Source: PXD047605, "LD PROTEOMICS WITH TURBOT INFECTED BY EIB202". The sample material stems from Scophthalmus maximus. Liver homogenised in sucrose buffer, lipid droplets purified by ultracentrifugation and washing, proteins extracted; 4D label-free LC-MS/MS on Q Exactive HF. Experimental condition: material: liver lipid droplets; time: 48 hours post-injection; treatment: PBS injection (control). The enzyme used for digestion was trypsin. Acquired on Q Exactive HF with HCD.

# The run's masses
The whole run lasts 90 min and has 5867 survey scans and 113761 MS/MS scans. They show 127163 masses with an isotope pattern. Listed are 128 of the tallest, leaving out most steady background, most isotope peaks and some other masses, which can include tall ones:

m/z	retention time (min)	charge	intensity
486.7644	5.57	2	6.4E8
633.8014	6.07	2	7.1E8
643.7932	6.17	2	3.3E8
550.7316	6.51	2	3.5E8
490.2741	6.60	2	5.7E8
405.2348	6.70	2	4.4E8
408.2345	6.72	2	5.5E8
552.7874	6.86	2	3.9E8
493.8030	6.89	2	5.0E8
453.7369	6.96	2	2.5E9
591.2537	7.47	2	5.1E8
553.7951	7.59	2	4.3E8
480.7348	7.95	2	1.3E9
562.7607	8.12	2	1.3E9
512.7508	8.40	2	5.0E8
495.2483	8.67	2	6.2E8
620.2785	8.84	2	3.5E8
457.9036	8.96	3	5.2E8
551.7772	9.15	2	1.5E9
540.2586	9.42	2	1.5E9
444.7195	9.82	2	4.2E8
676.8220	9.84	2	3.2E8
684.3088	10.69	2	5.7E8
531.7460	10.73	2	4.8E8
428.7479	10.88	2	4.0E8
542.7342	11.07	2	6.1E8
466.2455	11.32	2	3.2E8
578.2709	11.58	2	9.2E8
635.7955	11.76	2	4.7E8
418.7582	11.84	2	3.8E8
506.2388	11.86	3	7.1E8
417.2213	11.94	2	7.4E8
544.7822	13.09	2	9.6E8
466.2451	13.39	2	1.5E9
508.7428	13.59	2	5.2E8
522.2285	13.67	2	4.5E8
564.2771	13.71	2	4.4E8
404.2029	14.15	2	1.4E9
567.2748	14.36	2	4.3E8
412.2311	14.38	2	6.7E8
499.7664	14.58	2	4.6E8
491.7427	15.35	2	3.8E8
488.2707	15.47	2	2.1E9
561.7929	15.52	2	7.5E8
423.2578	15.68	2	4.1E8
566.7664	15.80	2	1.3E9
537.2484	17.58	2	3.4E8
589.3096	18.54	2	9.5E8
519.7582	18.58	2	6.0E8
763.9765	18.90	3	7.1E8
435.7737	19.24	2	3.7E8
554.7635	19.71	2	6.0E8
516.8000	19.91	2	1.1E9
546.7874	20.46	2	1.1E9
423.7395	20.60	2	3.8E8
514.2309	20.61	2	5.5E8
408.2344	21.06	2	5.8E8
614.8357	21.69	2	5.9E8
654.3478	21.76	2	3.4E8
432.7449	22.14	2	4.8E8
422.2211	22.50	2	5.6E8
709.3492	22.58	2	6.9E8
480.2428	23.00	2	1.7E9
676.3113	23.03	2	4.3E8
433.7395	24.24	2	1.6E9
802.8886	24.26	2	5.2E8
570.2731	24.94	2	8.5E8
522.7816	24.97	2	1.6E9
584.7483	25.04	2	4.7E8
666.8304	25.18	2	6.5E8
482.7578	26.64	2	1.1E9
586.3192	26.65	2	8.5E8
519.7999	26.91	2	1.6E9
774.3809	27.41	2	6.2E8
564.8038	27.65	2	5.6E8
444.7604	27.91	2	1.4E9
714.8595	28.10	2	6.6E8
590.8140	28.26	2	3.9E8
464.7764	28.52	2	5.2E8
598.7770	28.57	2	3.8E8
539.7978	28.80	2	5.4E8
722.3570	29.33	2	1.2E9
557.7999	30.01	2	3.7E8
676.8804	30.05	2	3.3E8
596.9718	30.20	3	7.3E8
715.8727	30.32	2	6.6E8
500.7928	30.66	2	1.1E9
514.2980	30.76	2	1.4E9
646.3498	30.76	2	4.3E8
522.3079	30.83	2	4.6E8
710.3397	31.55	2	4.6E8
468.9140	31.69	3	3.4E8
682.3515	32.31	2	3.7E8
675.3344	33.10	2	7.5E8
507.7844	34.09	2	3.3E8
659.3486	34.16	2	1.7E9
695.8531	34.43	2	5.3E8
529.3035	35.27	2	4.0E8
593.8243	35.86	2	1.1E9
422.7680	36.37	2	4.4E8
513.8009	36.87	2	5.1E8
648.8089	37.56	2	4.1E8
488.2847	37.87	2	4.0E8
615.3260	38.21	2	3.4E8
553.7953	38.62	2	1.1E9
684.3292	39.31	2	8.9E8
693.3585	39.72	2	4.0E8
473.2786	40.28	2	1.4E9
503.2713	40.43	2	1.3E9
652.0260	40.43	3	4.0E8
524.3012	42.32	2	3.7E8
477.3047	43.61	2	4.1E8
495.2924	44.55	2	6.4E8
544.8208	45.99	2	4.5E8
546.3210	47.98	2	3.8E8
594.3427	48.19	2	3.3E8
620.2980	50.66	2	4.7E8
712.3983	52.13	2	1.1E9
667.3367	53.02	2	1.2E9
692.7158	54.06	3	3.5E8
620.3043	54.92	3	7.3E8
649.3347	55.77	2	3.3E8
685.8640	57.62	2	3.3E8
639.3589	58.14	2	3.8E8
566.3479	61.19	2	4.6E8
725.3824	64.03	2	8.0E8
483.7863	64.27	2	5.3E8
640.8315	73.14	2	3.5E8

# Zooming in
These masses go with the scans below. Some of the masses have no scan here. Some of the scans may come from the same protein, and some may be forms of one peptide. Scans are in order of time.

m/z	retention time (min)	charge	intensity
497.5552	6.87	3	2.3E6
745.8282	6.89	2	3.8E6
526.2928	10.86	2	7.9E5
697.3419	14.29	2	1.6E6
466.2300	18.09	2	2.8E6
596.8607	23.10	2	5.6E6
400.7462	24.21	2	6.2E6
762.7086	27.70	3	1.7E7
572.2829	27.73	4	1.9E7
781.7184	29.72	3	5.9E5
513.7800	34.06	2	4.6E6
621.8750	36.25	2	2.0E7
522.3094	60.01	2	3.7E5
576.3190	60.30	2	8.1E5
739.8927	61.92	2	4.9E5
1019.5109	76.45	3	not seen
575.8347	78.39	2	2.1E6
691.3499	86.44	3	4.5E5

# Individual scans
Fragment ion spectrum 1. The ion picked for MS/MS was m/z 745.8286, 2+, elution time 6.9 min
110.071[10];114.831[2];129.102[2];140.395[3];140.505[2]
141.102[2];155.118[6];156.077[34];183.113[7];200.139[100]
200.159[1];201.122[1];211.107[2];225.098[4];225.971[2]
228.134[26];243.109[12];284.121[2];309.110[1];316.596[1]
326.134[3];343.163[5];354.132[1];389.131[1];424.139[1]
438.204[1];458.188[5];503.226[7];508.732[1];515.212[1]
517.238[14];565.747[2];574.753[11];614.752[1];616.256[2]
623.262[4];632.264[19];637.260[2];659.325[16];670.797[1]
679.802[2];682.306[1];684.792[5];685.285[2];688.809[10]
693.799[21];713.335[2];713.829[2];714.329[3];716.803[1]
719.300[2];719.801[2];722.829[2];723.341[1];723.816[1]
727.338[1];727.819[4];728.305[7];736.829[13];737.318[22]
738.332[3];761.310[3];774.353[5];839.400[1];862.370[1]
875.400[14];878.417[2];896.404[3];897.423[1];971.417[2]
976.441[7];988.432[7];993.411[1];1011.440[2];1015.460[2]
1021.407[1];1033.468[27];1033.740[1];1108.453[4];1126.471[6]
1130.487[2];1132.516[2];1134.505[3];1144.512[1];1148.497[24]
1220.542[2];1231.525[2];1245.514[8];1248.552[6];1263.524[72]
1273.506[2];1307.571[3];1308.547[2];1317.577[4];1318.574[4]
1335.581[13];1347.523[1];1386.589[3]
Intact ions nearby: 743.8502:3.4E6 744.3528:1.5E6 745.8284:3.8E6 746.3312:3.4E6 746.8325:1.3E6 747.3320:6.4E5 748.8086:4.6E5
Peak labels:
156.077 y1 +H
243.109 y2 +S
503.226 y4 +PY
659.325 y5 +R
774.353 y6 +D
875.400 y7 +T
438.204 y7²⁺
976.441 y8 +T
1033.468 y9 +G
517.238 y9²⁺
1148.497 y10 +D
574.753 y10²⁺
1263.524 y11 +D
632.264 y11²⁺
688.809 y12²⁺ +I
228.134 b2 +NI
343.163 b3 +D
458.188 b4 +D
515.212 b5 +G
616.256 b6 +T
988.432 b9 +TDR
1248.552 b11 +PY
1335.581 b12 +S
225.098 y2-H2O
1015.460 y9-H2O
1130.487 y10-H2O
565.747 y10-H2O²⁺
1245.514 y11-H2O
623.262 y11-H2O²⁺
679.802 y12-H2O²⁺
211.107 b2-NH3
326.134 b3-NH3
1231.525 b11-NH3
1317.577 b12-H2O
200.139 a2
736.829 precursor-H2O²⁺
737.318 precursor-NH3²⁺
389.131 internal DDGT
110.071 imm H
1318.574 b12-H2O isotope
Best hit: NIDDGTTDRPYSH (confident)

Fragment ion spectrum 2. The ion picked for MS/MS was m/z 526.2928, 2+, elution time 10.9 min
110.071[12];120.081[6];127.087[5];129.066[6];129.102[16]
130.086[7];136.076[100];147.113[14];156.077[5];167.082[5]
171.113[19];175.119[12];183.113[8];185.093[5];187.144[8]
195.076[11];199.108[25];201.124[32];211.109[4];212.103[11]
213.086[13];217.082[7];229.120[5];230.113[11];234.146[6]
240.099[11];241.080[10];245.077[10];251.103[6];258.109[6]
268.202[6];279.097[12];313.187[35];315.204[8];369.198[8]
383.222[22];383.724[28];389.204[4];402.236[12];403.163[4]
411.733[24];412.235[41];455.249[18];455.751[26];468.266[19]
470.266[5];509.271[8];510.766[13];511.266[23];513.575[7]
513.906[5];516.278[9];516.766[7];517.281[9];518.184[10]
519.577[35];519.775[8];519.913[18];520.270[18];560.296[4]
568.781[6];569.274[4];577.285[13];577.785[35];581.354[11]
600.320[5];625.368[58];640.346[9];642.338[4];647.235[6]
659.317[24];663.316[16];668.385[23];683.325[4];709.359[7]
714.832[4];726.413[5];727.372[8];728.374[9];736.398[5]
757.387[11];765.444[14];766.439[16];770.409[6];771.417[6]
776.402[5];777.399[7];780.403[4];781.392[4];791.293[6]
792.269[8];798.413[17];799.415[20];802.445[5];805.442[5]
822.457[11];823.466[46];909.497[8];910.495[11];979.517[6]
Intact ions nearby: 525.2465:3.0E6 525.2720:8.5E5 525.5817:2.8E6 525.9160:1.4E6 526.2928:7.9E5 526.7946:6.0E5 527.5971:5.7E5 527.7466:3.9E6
Peak labels:
147.113 y1 +K
315.204 y3 +PA
625.368 y7
313.187 y7²⁺
726.413 y8 +T
823.466 y9 +P
412.235 y9²⁺
229.120 b2 +EV
129.102 y1-H2O
130.086 y1-NH3
211.109 b2-H2O
201.124 a2
517.281 precursor-H2O²⁺
509.271 internal PTPAAA
Best hit: EVPTPAAAPAK (confident)

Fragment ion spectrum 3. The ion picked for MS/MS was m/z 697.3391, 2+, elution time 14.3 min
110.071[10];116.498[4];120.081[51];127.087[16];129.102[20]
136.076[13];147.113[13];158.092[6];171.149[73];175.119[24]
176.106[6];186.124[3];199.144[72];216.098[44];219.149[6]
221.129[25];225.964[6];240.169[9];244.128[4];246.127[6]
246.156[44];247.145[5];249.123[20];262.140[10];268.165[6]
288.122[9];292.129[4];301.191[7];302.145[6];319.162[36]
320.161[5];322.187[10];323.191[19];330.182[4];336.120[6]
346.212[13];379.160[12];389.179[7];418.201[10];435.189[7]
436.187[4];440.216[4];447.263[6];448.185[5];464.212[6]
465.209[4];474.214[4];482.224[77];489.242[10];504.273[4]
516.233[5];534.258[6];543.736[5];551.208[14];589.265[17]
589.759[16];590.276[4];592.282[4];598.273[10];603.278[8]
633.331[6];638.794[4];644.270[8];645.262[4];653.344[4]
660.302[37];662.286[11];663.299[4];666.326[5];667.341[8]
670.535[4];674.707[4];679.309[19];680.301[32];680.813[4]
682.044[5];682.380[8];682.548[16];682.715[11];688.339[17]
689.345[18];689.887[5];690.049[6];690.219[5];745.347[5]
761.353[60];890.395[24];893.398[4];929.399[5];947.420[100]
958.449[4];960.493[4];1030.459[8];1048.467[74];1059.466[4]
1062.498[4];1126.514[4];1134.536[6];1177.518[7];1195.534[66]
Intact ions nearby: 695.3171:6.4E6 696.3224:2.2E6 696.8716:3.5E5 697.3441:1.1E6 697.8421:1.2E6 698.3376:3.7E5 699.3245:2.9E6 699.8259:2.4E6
Peak labels:
175.119 y1 +R
246.156 y2 +A
418.201 y4 +GD
489.242 y5 +A
603.278 y6 +N
660.302 y7 +G
761.353 y8 +T
890.395 y9 +E
947.420 y10 +G
474.214 y10²⁺
1048.467 y11 +T
1195.534 y12 +F
598.273 y12²⁺
199.144 b2 +VV
346.212 b3 +F
447.263 b4 +T
633.331 b6 +GE
158.092 y1-NH3
929.399 y10-H2O
465.209 y10-H2O²⁺
1030.459 y11-H2O
1177.518 y12-H2O
589.265 y12-H2O²⁺
589.759 y12-NH3²⁺
638.794 y13-H2O²⁺
958.449 b10-H2O
171.149 a2
688.339 precursor-H2O²⁺
219.149 internal VF-CO
221.129 internal FT-CO
247.145 internal VF
249.123 internal FT
288.122 internal TGE
435.189 internal FTGE
120.081 imm F
Best hit: VVFTGETGNAGDAR (confident)

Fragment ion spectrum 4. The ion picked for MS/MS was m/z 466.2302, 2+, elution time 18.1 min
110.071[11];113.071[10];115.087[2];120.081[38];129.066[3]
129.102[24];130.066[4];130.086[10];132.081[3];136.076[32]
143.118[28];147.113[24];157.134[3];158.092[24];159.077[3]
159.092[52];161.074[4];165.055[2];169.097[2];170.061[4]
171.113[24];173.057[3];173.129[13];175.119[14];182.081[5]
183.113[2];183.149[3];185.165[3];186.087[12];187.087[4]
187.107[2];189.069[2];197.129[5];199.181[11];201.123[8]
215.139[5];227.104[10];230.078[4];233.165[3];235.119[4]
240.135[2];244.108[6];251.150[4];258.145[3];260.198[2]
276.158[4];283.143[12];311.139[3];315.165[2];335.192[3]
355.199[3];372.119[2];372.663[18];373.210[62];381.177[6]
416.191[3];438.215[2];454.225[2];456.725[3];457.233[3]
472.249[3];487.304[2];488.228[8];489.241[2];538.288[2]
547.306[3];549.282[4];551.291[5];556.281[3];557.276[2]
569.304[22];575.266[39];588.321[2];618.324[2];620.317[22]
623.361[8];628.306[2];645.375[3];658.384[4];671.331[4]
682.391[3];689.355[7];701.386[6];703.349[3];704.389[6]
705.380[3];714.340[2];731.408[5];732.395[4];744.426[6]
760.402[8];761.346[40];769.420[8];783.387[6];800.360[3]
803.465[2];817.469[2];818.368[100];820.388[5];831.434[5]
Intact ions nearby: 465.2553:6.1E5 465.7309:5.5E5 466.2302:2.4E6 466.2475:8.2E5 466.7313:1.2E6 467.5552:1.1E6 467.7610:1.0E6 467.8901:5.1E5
Peak labels:
147.113 y1 +K
276.158 y2 +E
373.210 y3 +P
575.266 y5 +SD
761.346 y6 +W
381.177 y6²⁺
818.368 y7 +G
171.113 b2 +LG
129.102 y1-H2O
130.086 y1-NH3
258.145 y2-H2O
355.199 y3-H2O
372.663 y6-NH3²⁺
800.360 y7-H2O
143.118 a2
227.104 internal PE
244.108 internal GW
159.092 imm W
Best hit: LGWSDPEK (confident)

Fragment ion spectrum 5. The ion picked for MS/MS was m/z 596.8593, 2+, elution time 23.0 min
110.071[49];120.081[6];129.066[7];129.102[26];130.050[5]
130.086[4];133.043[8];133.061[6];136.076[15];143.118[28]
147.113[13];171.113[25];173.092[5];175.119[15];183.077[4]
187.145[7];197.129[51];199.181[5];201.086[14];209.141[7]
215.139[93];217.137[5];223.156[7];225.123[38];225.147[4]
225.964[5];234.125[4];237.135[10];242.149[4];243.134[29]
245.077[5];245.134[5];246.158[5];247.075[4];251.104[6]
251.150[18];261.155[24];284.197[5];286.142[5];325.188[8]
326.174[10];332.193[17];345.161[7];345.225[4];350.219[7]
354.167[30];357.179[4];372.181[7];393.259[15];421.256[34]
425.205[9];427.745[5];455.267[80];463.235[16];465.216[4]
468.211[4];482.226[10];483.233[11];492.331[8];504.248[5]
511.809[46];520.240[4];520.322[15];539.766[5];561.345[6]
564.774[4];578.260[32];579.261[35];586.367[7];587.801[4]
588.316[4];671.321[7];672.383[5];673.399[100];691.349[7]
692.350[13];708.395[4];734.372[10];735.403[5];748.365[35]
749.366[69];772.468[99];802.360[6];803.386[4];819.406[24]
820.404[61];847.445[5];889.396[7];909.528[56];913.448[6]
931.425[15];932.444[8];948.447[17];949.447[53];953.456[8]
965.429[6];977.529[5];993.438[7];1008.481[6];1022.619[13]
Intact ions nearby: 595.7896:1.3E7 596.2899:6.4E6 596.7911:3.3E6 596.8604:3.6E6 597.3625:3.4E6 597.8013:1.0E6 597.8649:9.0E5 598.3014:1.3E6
Peak labels:
175.119 y1 +R
246.158 y2 +A
345.225 y3 +V
586.367 y5 +QI
673.399 y6 +S
772.468 y7 +V
909.528 y8 +H
455.267 y8²⁺
1022.619 y9 +L
511.809 y9²⁺
561.345 y10²⁺ +V
171.113 b2 +AV
284.197 b3 +L
421.256 b4 +H
520.322 b5 +V
143.118 a2
393.259 a4
492.331 a5
350.219 internal VLH
110.071 imm H
Best hit: AVLHVSQIVAR (confident)
Looks chimeric with: ELEAGIDMANK (2+, m/z 595.79): y1 147.113, b2 243.134, y2 261.155, y3 332.193, y4 463.235, y5 578.260, y6 691.349, y7 748.365, y8 819.406, y9 948.447

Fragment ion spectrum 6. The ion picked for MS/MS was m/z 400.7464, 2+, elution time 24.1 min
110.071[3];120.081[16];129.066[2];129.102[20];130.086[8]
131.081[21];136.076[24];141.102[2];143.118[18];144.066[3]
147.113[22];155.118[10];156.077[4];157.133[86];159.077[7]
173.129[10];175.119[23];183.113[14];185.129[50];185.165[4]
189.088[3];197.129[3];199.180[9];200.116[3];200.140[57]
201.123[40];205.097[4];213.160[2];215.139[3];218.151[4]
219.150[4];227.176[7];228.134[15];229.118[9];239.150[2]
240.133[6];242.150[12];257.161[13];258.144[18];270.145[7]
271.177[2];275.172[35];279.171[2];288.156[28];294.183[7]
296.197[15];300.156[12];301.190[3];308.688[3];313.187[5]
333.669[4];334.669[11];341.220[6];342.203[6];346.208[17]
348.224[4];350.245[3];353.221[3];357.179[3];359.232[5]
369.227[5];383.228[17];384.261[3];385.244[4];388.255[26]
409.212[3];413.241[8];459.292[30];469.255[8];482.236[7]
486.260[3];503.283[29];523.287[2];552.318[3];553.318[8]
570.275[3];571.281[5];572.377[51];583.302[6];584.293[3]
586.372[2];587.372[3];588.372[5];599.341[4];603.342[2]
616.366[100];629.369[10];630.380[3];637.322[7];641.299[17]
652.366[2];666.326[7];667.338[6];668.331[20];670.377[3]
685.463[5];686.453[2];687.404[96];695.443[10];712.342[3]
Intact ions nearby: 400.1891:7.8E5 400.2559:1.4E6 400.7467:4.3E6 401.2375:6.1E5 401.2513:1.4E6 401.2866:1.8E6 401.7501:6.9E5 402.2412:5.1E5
Peak labels: nothing assigned
Best hit: not identified

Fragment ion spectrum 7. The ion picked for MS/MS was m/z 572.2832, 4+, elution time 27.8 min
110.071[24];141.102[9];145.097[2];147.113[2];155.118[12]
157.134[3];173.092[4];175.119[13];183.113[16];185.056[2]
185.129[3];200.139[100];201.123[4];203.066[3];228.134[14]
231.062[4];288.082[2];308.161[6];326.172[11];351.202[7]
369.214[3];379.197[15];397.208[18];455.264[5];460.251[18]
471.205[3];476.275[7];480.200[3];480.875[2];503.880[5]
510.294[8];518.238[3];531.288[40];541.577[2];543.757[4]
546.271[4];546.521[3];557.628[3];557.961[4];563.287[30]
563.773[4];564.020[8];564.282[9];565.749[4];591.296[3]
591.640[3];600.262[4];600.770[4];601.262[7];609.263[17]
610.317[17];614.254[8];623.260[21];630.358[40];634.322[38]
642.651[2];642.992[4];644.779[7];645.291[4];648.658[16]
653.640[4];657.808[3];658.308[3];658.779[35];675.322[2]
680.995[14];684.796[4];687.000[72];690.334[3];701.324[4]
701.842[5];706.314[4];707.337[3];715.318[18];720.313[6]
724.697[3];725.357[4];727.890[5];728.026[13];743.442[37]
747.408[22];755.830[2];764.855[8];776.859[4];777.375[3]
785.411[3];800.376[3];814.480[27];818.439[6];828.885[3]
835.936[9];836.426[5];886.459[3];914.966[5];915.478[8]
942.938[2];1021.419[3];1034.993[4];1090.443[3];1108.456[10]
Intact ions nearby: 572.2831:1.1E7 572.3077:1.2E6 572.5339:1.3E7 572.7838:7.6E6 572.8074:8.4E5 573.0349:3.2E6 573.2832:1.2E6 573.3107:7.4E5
Against scan 1, this peptide measures about 795.46 Da heavier. Recurring here: that scan's b2. Shifted by that mass, divided by the ion's charge: scan 1's y7²⁺ to 835.936 (y15²⁺ here), y9²⁺ to 914.966 (y17²⁺ here).
Peak labels:
175.119 y1 +R
460.251 y4 +GID
531.288 y5 +A
630.358 y6 +V
743.442 y7 +L
814.480 y8 +A
476.275 y9²⁺ +H
727.890 y13²⁺
785.411 y14²⁺ +D
835.936 y15²⁺ +T
557.628 y15³⁺
886.459 y16²⁺ +T
914.966 y17²⁺ +G
610.317 y17³⁺
648.658 y18³⁺ +D
687.000 y19³⁺ +D
724.697 y20³⁺ +I
228.134 b2 +NI
828.885 b15²⁺
200.139 a2
157.134 internal AL-CO
185.129 internal AL
203.066 internal DD-CO
231.062 internal DD
288.082 internal DDG
110.071 imm H
557.961 y15³⁺ isotope
Best hit: NIDDGTTDRPYSHALVAGIDR (confident)

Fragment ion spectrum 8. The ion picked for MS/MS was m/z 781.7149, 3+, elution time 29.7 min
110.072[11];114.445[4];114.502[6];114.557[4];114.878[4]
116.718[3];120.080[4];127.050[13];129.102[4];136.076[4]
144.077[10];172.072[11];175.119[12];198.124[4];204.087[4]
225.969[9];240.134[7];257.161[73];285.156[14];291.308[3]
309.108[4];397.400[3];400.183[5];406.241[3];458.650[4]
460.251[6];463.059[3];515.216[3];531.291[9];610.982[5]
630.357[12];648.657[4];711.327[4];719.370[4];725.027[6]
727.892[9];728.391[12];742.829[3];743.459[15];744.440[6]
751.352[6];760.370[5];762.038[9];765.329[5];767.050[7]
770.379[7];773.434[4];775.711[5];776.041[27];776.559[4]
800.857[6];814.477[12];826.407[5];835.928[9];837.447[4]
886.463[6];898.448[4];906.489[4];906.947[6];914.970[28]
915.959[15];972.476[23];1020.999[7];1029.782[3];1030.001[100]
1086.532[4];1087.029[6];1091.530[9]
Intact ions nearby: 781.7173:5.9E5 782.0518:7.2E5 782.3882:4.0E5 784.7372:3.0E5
Against scan 7, this peptide measures about 57.02 Da heavier. The peaks in common include that scan's y5, y6, y8, y13²⁺, y15²⁺, y16²⁺, y17²⁺ and y18³⁺. Moved by the same mass: that scan's b2 to 285.156.
Peak labels:
175.119 y1 +R
460.251 y4 +GID
531.291 y5 +A
630.357 y6 +V
814.477 y8 +AL
727.892 y13²⁺
835.928 y15²⁺ +TD
886.463 y16²⁺ +T
914.970 y17²⁺ +G
972.476 y18²⁺ +D
648.657 y18³⁺
1030.001 y19²⁺ +D
1086.532 y20²⁺ +I
172.072 b1 +[Carbamidomethyl]-N
285.156 b2 +I
400.183 b3 +D
515.216 b4 +D
765.329 b13²⁺
800.857 b14²⁺ +A
906.947 b16²⁺ +LV
719.370 y13-NH3²⁺
1020.999 y19-H2O²⁺
144.077 a1
257.161 a2
775.711 precursor-H2O³⁺
776.041 precursor-NH3³⁺
110.072 imm H
136.076 imm Y
728.391 y13²⁺ isotope
1087.029 y20²⁺ isotope
Best hit: [Carbamidomethyl]-NIDDGTTDRPYSHALVAGIDR (leaning)

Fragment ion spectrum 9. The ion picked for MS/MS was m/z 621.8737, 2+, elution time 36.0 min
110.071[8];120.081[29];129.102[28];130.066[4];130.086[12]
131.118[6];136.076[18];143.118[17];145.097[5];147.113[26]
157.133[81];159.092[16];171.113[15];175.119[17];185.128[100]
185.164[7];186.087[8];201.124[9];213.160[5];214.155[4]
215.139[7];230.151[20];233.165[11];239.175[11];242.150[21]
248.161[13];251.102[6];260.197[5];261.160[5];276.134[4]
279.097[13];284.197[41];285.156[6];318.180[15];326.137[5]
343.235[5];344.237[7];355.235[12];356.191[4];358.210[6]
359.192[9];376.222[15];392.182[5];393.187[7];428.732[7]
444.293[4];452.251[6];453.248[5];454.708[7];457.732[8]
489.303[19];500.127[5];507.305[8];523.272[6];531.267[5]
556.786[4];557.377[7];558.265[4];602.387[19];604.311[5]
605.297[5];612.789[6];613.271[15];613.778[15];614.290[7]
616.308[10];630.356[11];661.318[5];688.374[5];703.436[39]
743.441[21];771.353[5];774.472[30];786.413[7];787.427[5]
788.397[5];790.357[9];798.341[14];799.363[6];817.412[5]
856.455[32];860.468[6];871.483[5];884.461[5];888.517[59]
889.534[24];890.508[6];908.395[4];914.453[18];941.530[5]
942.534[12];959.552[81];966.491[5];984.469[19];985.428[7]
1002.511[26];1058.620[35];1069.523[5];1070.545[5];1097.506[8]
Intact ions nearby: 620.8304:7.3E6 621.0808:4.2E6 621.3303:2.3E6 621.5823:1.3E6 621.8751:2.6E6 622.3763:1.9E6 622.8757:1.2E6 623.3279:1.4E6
Peak labels:
147.113 y1 +K
248.161 y2 +T
376.222 y3 +Q
489.303 y4 +L
602.387 y5 +L
703.436 y6 +T
774.472 y7 +A
888.517 y8 +N
959.552 y9 +A
1058.620 y10 +V
185.128 b2 +AL
284.197 b3 +V
355.235 b4 +A
129.102 y1-H2O
130.086 y1-NH3
230.151 y2-H2O
358.210 y3-H2O
359.192 y3-NH3
871.483 y8-NH3
942.534 y9-NH3
452.251 b5-NH3
157.133 a2
143.118 internal VA-CO
171.113 internal VA
185.164 internal LV-CO
186.087 internal AN
213.160 internal LV
214.155 internal LQ-CO
215.139 internal TL
242.150 internal LQ
285.156 internal VAN
356.191 internal VANA
Best hit: ALVANATLLQTK (confident)

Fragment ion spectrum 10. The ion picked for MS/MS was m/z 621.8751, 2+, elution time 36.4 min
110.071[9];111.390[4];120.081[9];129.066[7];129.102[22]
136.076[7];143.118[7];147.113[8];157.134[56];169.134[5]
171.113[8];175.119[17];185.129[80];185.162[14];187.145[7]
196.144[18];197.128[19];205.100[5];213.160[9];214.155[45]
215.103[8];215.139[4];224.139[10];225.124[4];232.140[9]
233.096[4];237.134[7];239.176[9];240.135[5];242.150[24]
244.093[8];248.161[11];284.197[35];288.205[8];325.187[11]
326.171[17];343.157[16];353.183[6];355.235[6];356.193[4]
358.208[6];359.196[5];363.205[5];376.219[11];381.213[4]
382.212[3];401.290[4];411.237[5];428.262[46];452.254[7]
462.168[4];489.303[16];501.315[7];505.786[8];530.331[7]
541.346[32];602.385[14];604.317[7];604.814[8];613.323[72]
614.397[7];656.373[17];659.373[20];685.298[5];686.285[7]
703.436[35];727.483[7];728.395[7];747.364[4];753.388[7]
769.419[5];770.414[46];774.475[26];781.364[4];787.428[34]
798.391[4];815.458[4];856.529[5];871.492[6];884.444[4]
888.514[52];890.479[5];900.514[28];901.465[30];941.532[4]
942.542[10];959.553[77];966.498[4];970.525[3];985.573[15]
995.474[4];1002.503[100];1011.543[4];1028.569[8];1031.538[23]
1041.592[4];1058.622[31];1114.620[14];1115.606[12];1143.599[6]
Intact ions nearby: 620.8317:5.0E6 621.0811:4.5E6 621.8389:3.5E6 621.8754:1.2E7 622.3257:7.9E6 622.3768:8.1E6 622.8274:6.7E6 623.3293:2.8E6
Same precursor as scan 9 and at about the same time. The peaks in common include that scan's y3, y4, y5, y6, y7, y8, y9 and y10.
Peak labels:
147.113 y1 +K
248.161 y2 +T
376.219 y3 +Q
489.303 y4 +L
602.385 y5 +L
703.436 y6 +T
774.475 y7 +A
888.514 y8 +N
959.553 y9 +A
1058.622 y10 +V
185.129 b2 +AL
284.197 b3 +V
355.235 b4 +A
129.102 y1-H2O
358.208 y3-H2O
359.196 y3-NH3
871.492 y8-NH3
941.532 y9-H2O
1041.592 y10-NH3
452.254 b5-NH3
157.134 a2
356.193 internal VANA
Best hit: ALVANATLLQTK (confident)
Looks chimeric with: QITMNDLPVGR (2+, m/z 622.33): y1 175.119, y2 232.140, b2 242.150, y4 428.262, y5 541.346, y6 656.373, y7 770.414, y9 1002.503

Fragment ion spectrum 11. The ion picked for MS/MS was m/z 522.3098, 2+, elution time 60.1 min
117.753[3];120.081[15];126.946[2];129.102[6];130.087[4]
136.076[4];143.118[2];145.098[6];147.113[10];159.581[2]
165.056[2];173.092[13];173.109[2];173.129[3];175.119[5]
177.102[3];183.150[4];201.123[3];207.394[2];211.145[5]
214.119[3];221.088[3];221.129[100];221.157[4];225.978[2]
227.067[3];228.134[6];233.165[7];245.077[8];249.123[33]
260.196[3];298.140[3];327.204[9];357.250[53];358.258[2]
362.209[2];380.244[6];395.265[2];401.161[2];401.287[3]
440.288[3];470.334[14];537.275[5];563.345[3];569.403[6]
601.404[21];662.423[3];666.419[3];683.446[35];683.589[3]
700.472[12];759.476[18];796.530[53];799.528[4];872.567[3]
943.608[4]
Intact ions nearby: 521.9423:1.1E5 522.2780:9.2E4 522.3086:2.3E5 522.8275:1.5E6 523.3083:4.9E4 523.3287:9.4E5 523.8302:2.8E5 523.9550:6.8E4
Peak labels:
175.119 y1 +R
401.287 y3 +LI
601.404 y5 +SL
700.472 y6 +V
245.077 b2 +ED
683.446 y6-NH3
227.067 b2-H2O
Best hit: EDVVSLLIR (confident)
Looks chimeric with: TFINVLPLK (2+, m/z 522.83): y1 147.113, b2 249.123, y2 260.196, y3 357.250, b3 362.209, y4 470.334, y5 569.403, y7 796.530

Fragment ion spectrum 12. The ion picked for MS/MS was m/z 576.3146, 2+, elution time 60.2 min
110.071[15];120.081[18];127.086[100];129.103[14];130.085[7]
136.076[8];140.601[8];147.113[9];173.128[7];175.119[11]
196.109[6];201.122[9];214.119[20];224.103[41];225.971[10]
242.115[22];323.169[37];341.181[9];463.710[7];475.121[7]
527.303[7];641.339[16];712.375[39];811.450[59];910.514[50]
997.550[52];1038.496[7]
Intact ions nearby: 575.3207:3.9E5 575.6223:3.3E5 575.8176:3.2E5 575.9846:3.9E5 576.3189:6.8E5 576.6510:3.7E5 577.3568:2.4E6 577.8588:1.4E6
Peak labels: nothing assigned
Best hit: unassigned

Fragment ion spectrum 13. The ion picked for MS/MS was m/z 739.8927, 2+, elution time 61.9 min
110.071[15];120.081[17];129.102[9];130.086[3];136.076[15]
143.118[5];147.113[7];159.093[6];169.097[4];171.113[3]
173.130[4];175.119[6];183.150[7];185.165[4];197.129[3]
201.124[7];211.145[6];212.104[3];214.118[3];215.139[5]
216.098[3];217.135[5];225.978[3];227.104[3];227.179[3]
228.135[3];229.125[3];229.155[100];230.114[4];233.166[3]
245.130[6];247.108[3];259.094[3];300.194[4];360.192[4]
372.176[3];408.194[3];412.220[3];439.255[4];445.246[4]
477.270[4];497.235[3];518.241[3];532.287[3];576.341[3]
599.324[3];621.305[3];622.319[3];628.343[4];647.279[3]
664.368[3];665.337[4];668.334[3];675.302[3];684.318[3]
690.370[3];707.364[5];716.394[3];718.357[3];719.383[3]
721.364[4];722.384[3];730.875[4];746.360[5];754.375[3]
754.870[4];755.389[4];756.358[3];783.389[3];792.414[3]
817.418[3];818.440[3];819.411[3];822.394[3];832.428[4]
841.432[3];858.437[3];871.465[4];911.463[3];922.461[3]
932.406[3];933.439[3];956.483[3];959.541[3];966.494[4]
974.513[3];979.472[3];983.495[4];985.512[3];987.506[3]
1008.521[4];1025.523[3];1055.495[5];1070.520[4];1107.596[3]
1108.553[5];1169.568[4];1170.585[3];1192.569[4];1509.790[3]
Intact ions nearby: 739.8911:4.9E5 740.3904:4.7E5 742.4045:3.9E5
Peak labels:
147.113 y1 +K
707.364 y6
1008.521 y9 +TSI
1107.596 y10 +V
259.094 b2 +EE
372.176 b3 +L
871.465 b8
129.102 y1-H2O
130.086 y1-NH3
445.246 y8-H2O²⁺
754.375 b7-H2O
730.875 precursor-H2O²⁺
Best hit: EELVTSIVDM[Oxidation]AKK (doubtful)

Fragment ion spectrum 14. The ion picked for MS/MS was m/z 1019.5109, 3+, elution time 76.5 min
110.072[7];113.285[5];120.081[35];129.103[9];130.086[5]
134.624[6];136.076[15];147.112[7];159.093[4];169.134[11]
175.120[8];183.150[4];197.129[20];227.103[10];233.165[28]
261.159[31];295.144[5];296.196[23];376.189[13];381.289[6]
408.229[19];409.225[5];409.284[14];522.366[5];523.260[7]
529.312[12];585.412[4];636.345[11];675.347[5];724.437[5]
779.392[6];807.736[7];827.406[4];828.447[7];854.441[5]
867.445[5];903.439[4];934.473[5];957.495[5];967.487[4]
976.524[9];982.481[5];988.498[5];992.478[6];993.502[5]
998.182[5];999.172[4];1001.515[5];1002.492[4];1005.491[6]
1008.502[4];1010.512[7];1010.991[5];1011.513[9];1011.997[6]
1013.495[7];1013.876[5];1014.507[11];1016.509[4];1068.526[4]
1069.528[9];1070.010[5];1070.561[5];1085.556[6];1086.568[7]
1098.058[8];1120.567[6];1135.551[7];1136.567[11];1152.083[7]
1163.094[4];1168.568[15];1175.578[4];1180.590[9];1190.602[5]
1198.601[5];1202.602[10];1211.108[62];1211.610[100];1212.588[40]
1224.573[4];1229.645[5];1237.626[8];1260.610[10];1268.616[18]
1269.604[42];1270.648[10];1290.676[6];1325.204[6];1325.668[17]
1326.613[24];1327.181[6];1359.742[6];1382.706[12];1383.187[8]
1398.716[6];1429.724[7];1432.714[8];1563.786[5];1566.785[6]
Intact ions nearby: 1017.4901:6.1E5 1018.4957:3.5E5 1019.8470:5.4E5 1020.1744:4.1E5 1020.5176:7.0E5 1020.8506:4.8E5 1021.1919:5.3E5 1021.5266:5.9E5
Peak labels:
175.120 y1 +R
529.312 y5
828.447 y8 +GIE
957.495 y9 +E
1085.556 y10 +Q
1429.724 y13 +C[Carbamidomethyl]AL
1566.785 y14 +H
1005.491 y18²⁺
1069.528 y20²⁺ +GA
1098.058 y21²⁺ +G
1211.108 y23²⁺ +PE
1268.616 y24²⁺ +D
261.159 b2 +LF
408.229 b3 +F
636.345 b5 +LD
1175.578 b11
1068.526 y10-NH3
1202.602 y23-NH3²⁺
1432.714 b27-H2O²⁺
233.165 a2
1013.495 precursor-H2O³⁺
376.189 internal FLD
523.260 internal FFLD
110.072 imm H
120.081 imm F
1086.568 y10 isotope
1211.610 y23²⁺ isotope
Best hit: LFFLDPEGGAQTTLHC[Carbamidomethyl]ALQEGIEPLSGR (confident)

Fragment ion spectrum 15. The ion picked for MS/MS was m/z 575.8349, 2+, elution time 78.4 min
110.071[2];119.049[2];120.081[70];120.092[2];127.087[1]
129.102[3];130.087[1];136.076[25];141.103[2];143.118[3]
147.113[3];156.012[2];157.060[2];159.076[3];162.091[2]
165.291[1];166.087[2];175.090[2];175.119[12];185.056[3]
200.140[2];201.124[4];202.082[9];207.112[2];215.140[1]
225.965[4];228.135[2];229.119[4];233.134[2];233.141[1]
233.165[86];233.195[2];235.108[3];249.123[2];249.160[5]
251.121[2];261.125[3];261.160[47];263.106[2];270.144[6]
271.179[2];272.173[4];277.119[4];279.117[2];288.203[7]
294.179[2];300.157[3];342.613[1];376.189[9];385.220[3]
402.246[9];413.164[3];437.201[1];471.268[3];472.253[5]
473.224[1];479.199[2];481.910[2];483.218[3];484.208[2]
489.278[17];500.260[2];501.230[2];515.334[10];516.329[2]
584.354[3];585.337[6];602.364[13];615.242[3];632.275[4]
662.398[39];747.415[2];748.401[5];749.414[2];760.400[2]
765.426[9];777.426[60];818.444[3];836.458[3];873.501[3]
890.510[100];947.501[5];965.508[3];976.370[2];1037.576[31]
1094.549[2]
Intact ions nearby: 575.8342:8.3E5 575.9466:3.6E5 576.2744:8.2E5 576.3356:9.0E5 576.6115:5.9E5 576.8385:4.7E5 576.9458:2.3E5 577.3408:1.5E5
Peak labels:
175.119 y1 +R
288.203 y2 +I
402.246 y3 +N
515.334 y4 +L
662.398 y5 +F
777.426 y6 +D
890.510 y7 +L
1037.576 y8 +F
261.160 b2 +IF
271.179 y2-NH3
385.220 y3-NH3
760.400 y6-NH3
233.165 a2
200.140 internal LN-CO
201.124 internal LD-CO
228.135 internal LN
229.119 internal LD
376.189 internal FLD
120.081 imm F
Best hit: IFLDFLNIR (confident)

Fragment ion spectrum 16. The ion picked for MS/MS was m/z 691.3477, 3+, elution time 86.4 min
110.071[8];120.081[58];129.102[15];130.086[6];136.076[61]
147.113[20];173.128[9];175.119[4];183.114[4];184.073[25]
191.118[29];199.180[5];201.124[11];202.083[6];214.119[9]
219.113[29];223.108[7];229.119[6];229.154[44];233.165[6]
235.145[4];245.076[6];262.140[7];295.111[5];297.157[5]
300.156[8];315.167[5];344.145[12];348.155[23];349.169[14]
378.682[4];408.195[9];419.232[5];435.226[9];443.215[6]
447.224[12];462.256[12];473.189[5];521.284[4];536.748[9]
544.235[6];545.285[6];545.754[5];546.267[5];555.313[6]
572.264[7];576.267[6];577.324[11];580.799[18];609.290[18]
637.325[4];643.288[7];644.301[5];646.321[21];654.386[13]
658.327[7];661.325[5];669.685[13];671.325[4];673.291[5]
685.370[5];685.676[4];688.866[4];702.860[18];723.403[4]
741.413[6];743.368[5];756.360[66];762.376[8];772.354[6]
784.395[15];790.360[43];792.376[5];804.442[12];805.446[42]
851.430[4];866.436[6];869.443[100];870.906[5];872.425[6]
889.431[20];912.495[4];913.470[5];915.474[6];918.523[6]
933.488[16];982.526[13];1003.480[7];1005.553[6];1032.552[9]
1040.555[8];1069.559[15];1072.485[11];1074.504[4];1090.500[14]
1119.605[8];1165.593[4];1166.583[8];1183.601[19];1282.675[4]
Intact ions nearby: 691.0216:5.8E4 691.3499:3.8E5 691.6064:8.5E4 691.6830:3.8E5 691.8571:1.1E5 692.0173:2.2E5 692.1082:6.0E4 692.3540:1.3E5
Peak labels:
147.113 y1 +K
262.140 y2 +D
349.169 y3 +S
462.256 y4 +L
609.290 y5 +M[Oxidation]
756.360 y6 +F
378.682 y6²⁺
869.443 y7 +I
435.226 y7²⁺
982.526 y8 +I
1069.559 y9 +S
1183.601 y10 +N
1282.675 y11 +V
219.113 b2 +FA
348.155 b3 +E
447.224 b4 +V
576.267 b5 +E
790.360 b7 +DV
889.431 b8 +V
1003.480 b9 +N
1090.500 b10 +S
129.102 y1-H2O
130.086 y1-NH3
805.446 y7-CH4SO
851.430 y7-H2O
918.523 y8-CH4SO
1119.605 y10-CH4SO
1165.593 y10-H2O
1166.583 y10-NH3
772.354 b7-H2O
1072.485 b10-H2O
191.118 a2
419.232 a4
685.676 precursor-NH3³⁺
173.128 internal SI-CO
183.114 internal SI-H2O
184.073 internal NS-H2O
201.124 internal SI
202.083 internal NS
214.119 internal VN
229.119 internal EV
245.076 internal ED
295.111 internal FM[Oxidation]
297.157 internal NSI-H2O
300.156 internal AEV
315.167 internal NSI
344.145 internal VED
408.195 internal IFM[Oxidation]
443.215 internal VEDV
473.189 internal EVED
120.081 imm F
Best hit: FAEVEDVVNSIIFM[Oxidation]LSDK (confident)

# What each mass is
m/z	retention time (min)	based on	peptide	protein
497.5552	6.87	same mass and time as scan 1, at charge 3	NIDDGTTDRPYSH	Large ribosomal subunit protein eL27 (A0A6A4SKB8)
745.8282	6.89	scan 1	NIDDGTTDRPYSH	Large ribosomal subunit protein eL27 (A0A6A4SKB8)
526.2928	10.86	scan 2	EVPTPAAAPAK	Histone H1 (A0A2U9CED1)
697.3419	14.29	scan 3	VVFTGETGNAGDAR	Large ribosomal subunit protein eL27 (A0A6A4SKB8)
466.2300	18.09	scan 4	LGWSDPEK	Fringe-like glycosyltransferase domain-containing protein (A0A6A4RXG2)
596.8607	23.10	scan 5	AVLHVSQIVAR	Fringe-like glycosyltransferase domain-containing protein (A0A6A4RXG2)
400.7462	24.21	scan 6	no label	-
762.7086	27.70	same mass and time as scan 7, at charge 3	NIDDGTTDRPYSHALVAGIDR	Large ribosomal subunit protein eL27 (A0A6A4SKB8)
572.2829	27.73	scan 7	NIDDGTTDRPYSHALVAGIDR	Large ribosomal subunit protein eL27 (A0A6A4SKB8)
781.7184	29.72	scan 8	[Carbamidomethyl]-NIDDGTTDRPYSHALVAGIDR (uncertain)	Large ribosomal subunit protein eL27 (A0A6A4SKB8), if the peptide is right
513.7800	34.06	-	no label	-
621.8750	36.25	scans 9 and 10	ALVANATLLQTK	Histone H1 (A0A2U9CED1)
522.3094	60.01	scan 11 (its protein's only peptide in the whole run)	EDVVSLLIR	Myosin light chain kinase, smooth muscle (A0A2U9CD56) (rests on one peptide)
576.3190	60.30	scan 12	no label	-
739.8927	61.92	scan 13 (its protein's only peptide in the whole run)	EELVTSIVDM[Oxidation]AKK (only a guess)	Non-structural maintenance of chromosomes element 1 homolog (A0A6A4SR08), if the peptide is right (rests on one peptide)
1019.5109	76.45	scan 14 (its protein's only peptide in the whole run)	LFFLDPEGGAQTTLHC[Carbamidomethyl]ALQEGIEPLSGR	Dehydrogenase/reductase SDR family member 13-like (A0A6A4SET6) (rests on one peptide)
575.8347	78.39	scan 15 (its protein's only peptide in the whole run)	IFLDFLNIR	Lysyl oxidase homolog (A0A2U9CF16) (rests on one peptide)
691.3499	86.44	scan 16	FAEVEDVVNSIIFM[Oxidation]LSDK	Fringe-like glycosyltransferase domain-containing protein (A0A6A4RXG2)

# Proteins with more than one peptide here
- Scans 1, 3 and 7: 3 peptides of Large ribosomal subunit protein eL27 (F2P81_015265, A0A6A4SKB8). These scans cover residues 28-48 and 279-292 of its 520 residues. Scan 8 may belong here too.
- Scans 2, 9 and 10: 2 peptides of Histone H1 (SMAX5B_003004, A0A2U9CED1). These scans cover residues 74-84 and 155-166 of its 362 residues.
- Scans 4, 5 and 16: 3 peptides of Fringe-like glycosyltransferase domain-containing protein (F2P81_021890, A0A6A4RXG2). These scans cover residues 439-449, 518-525 and 538-555 of its 573 residues.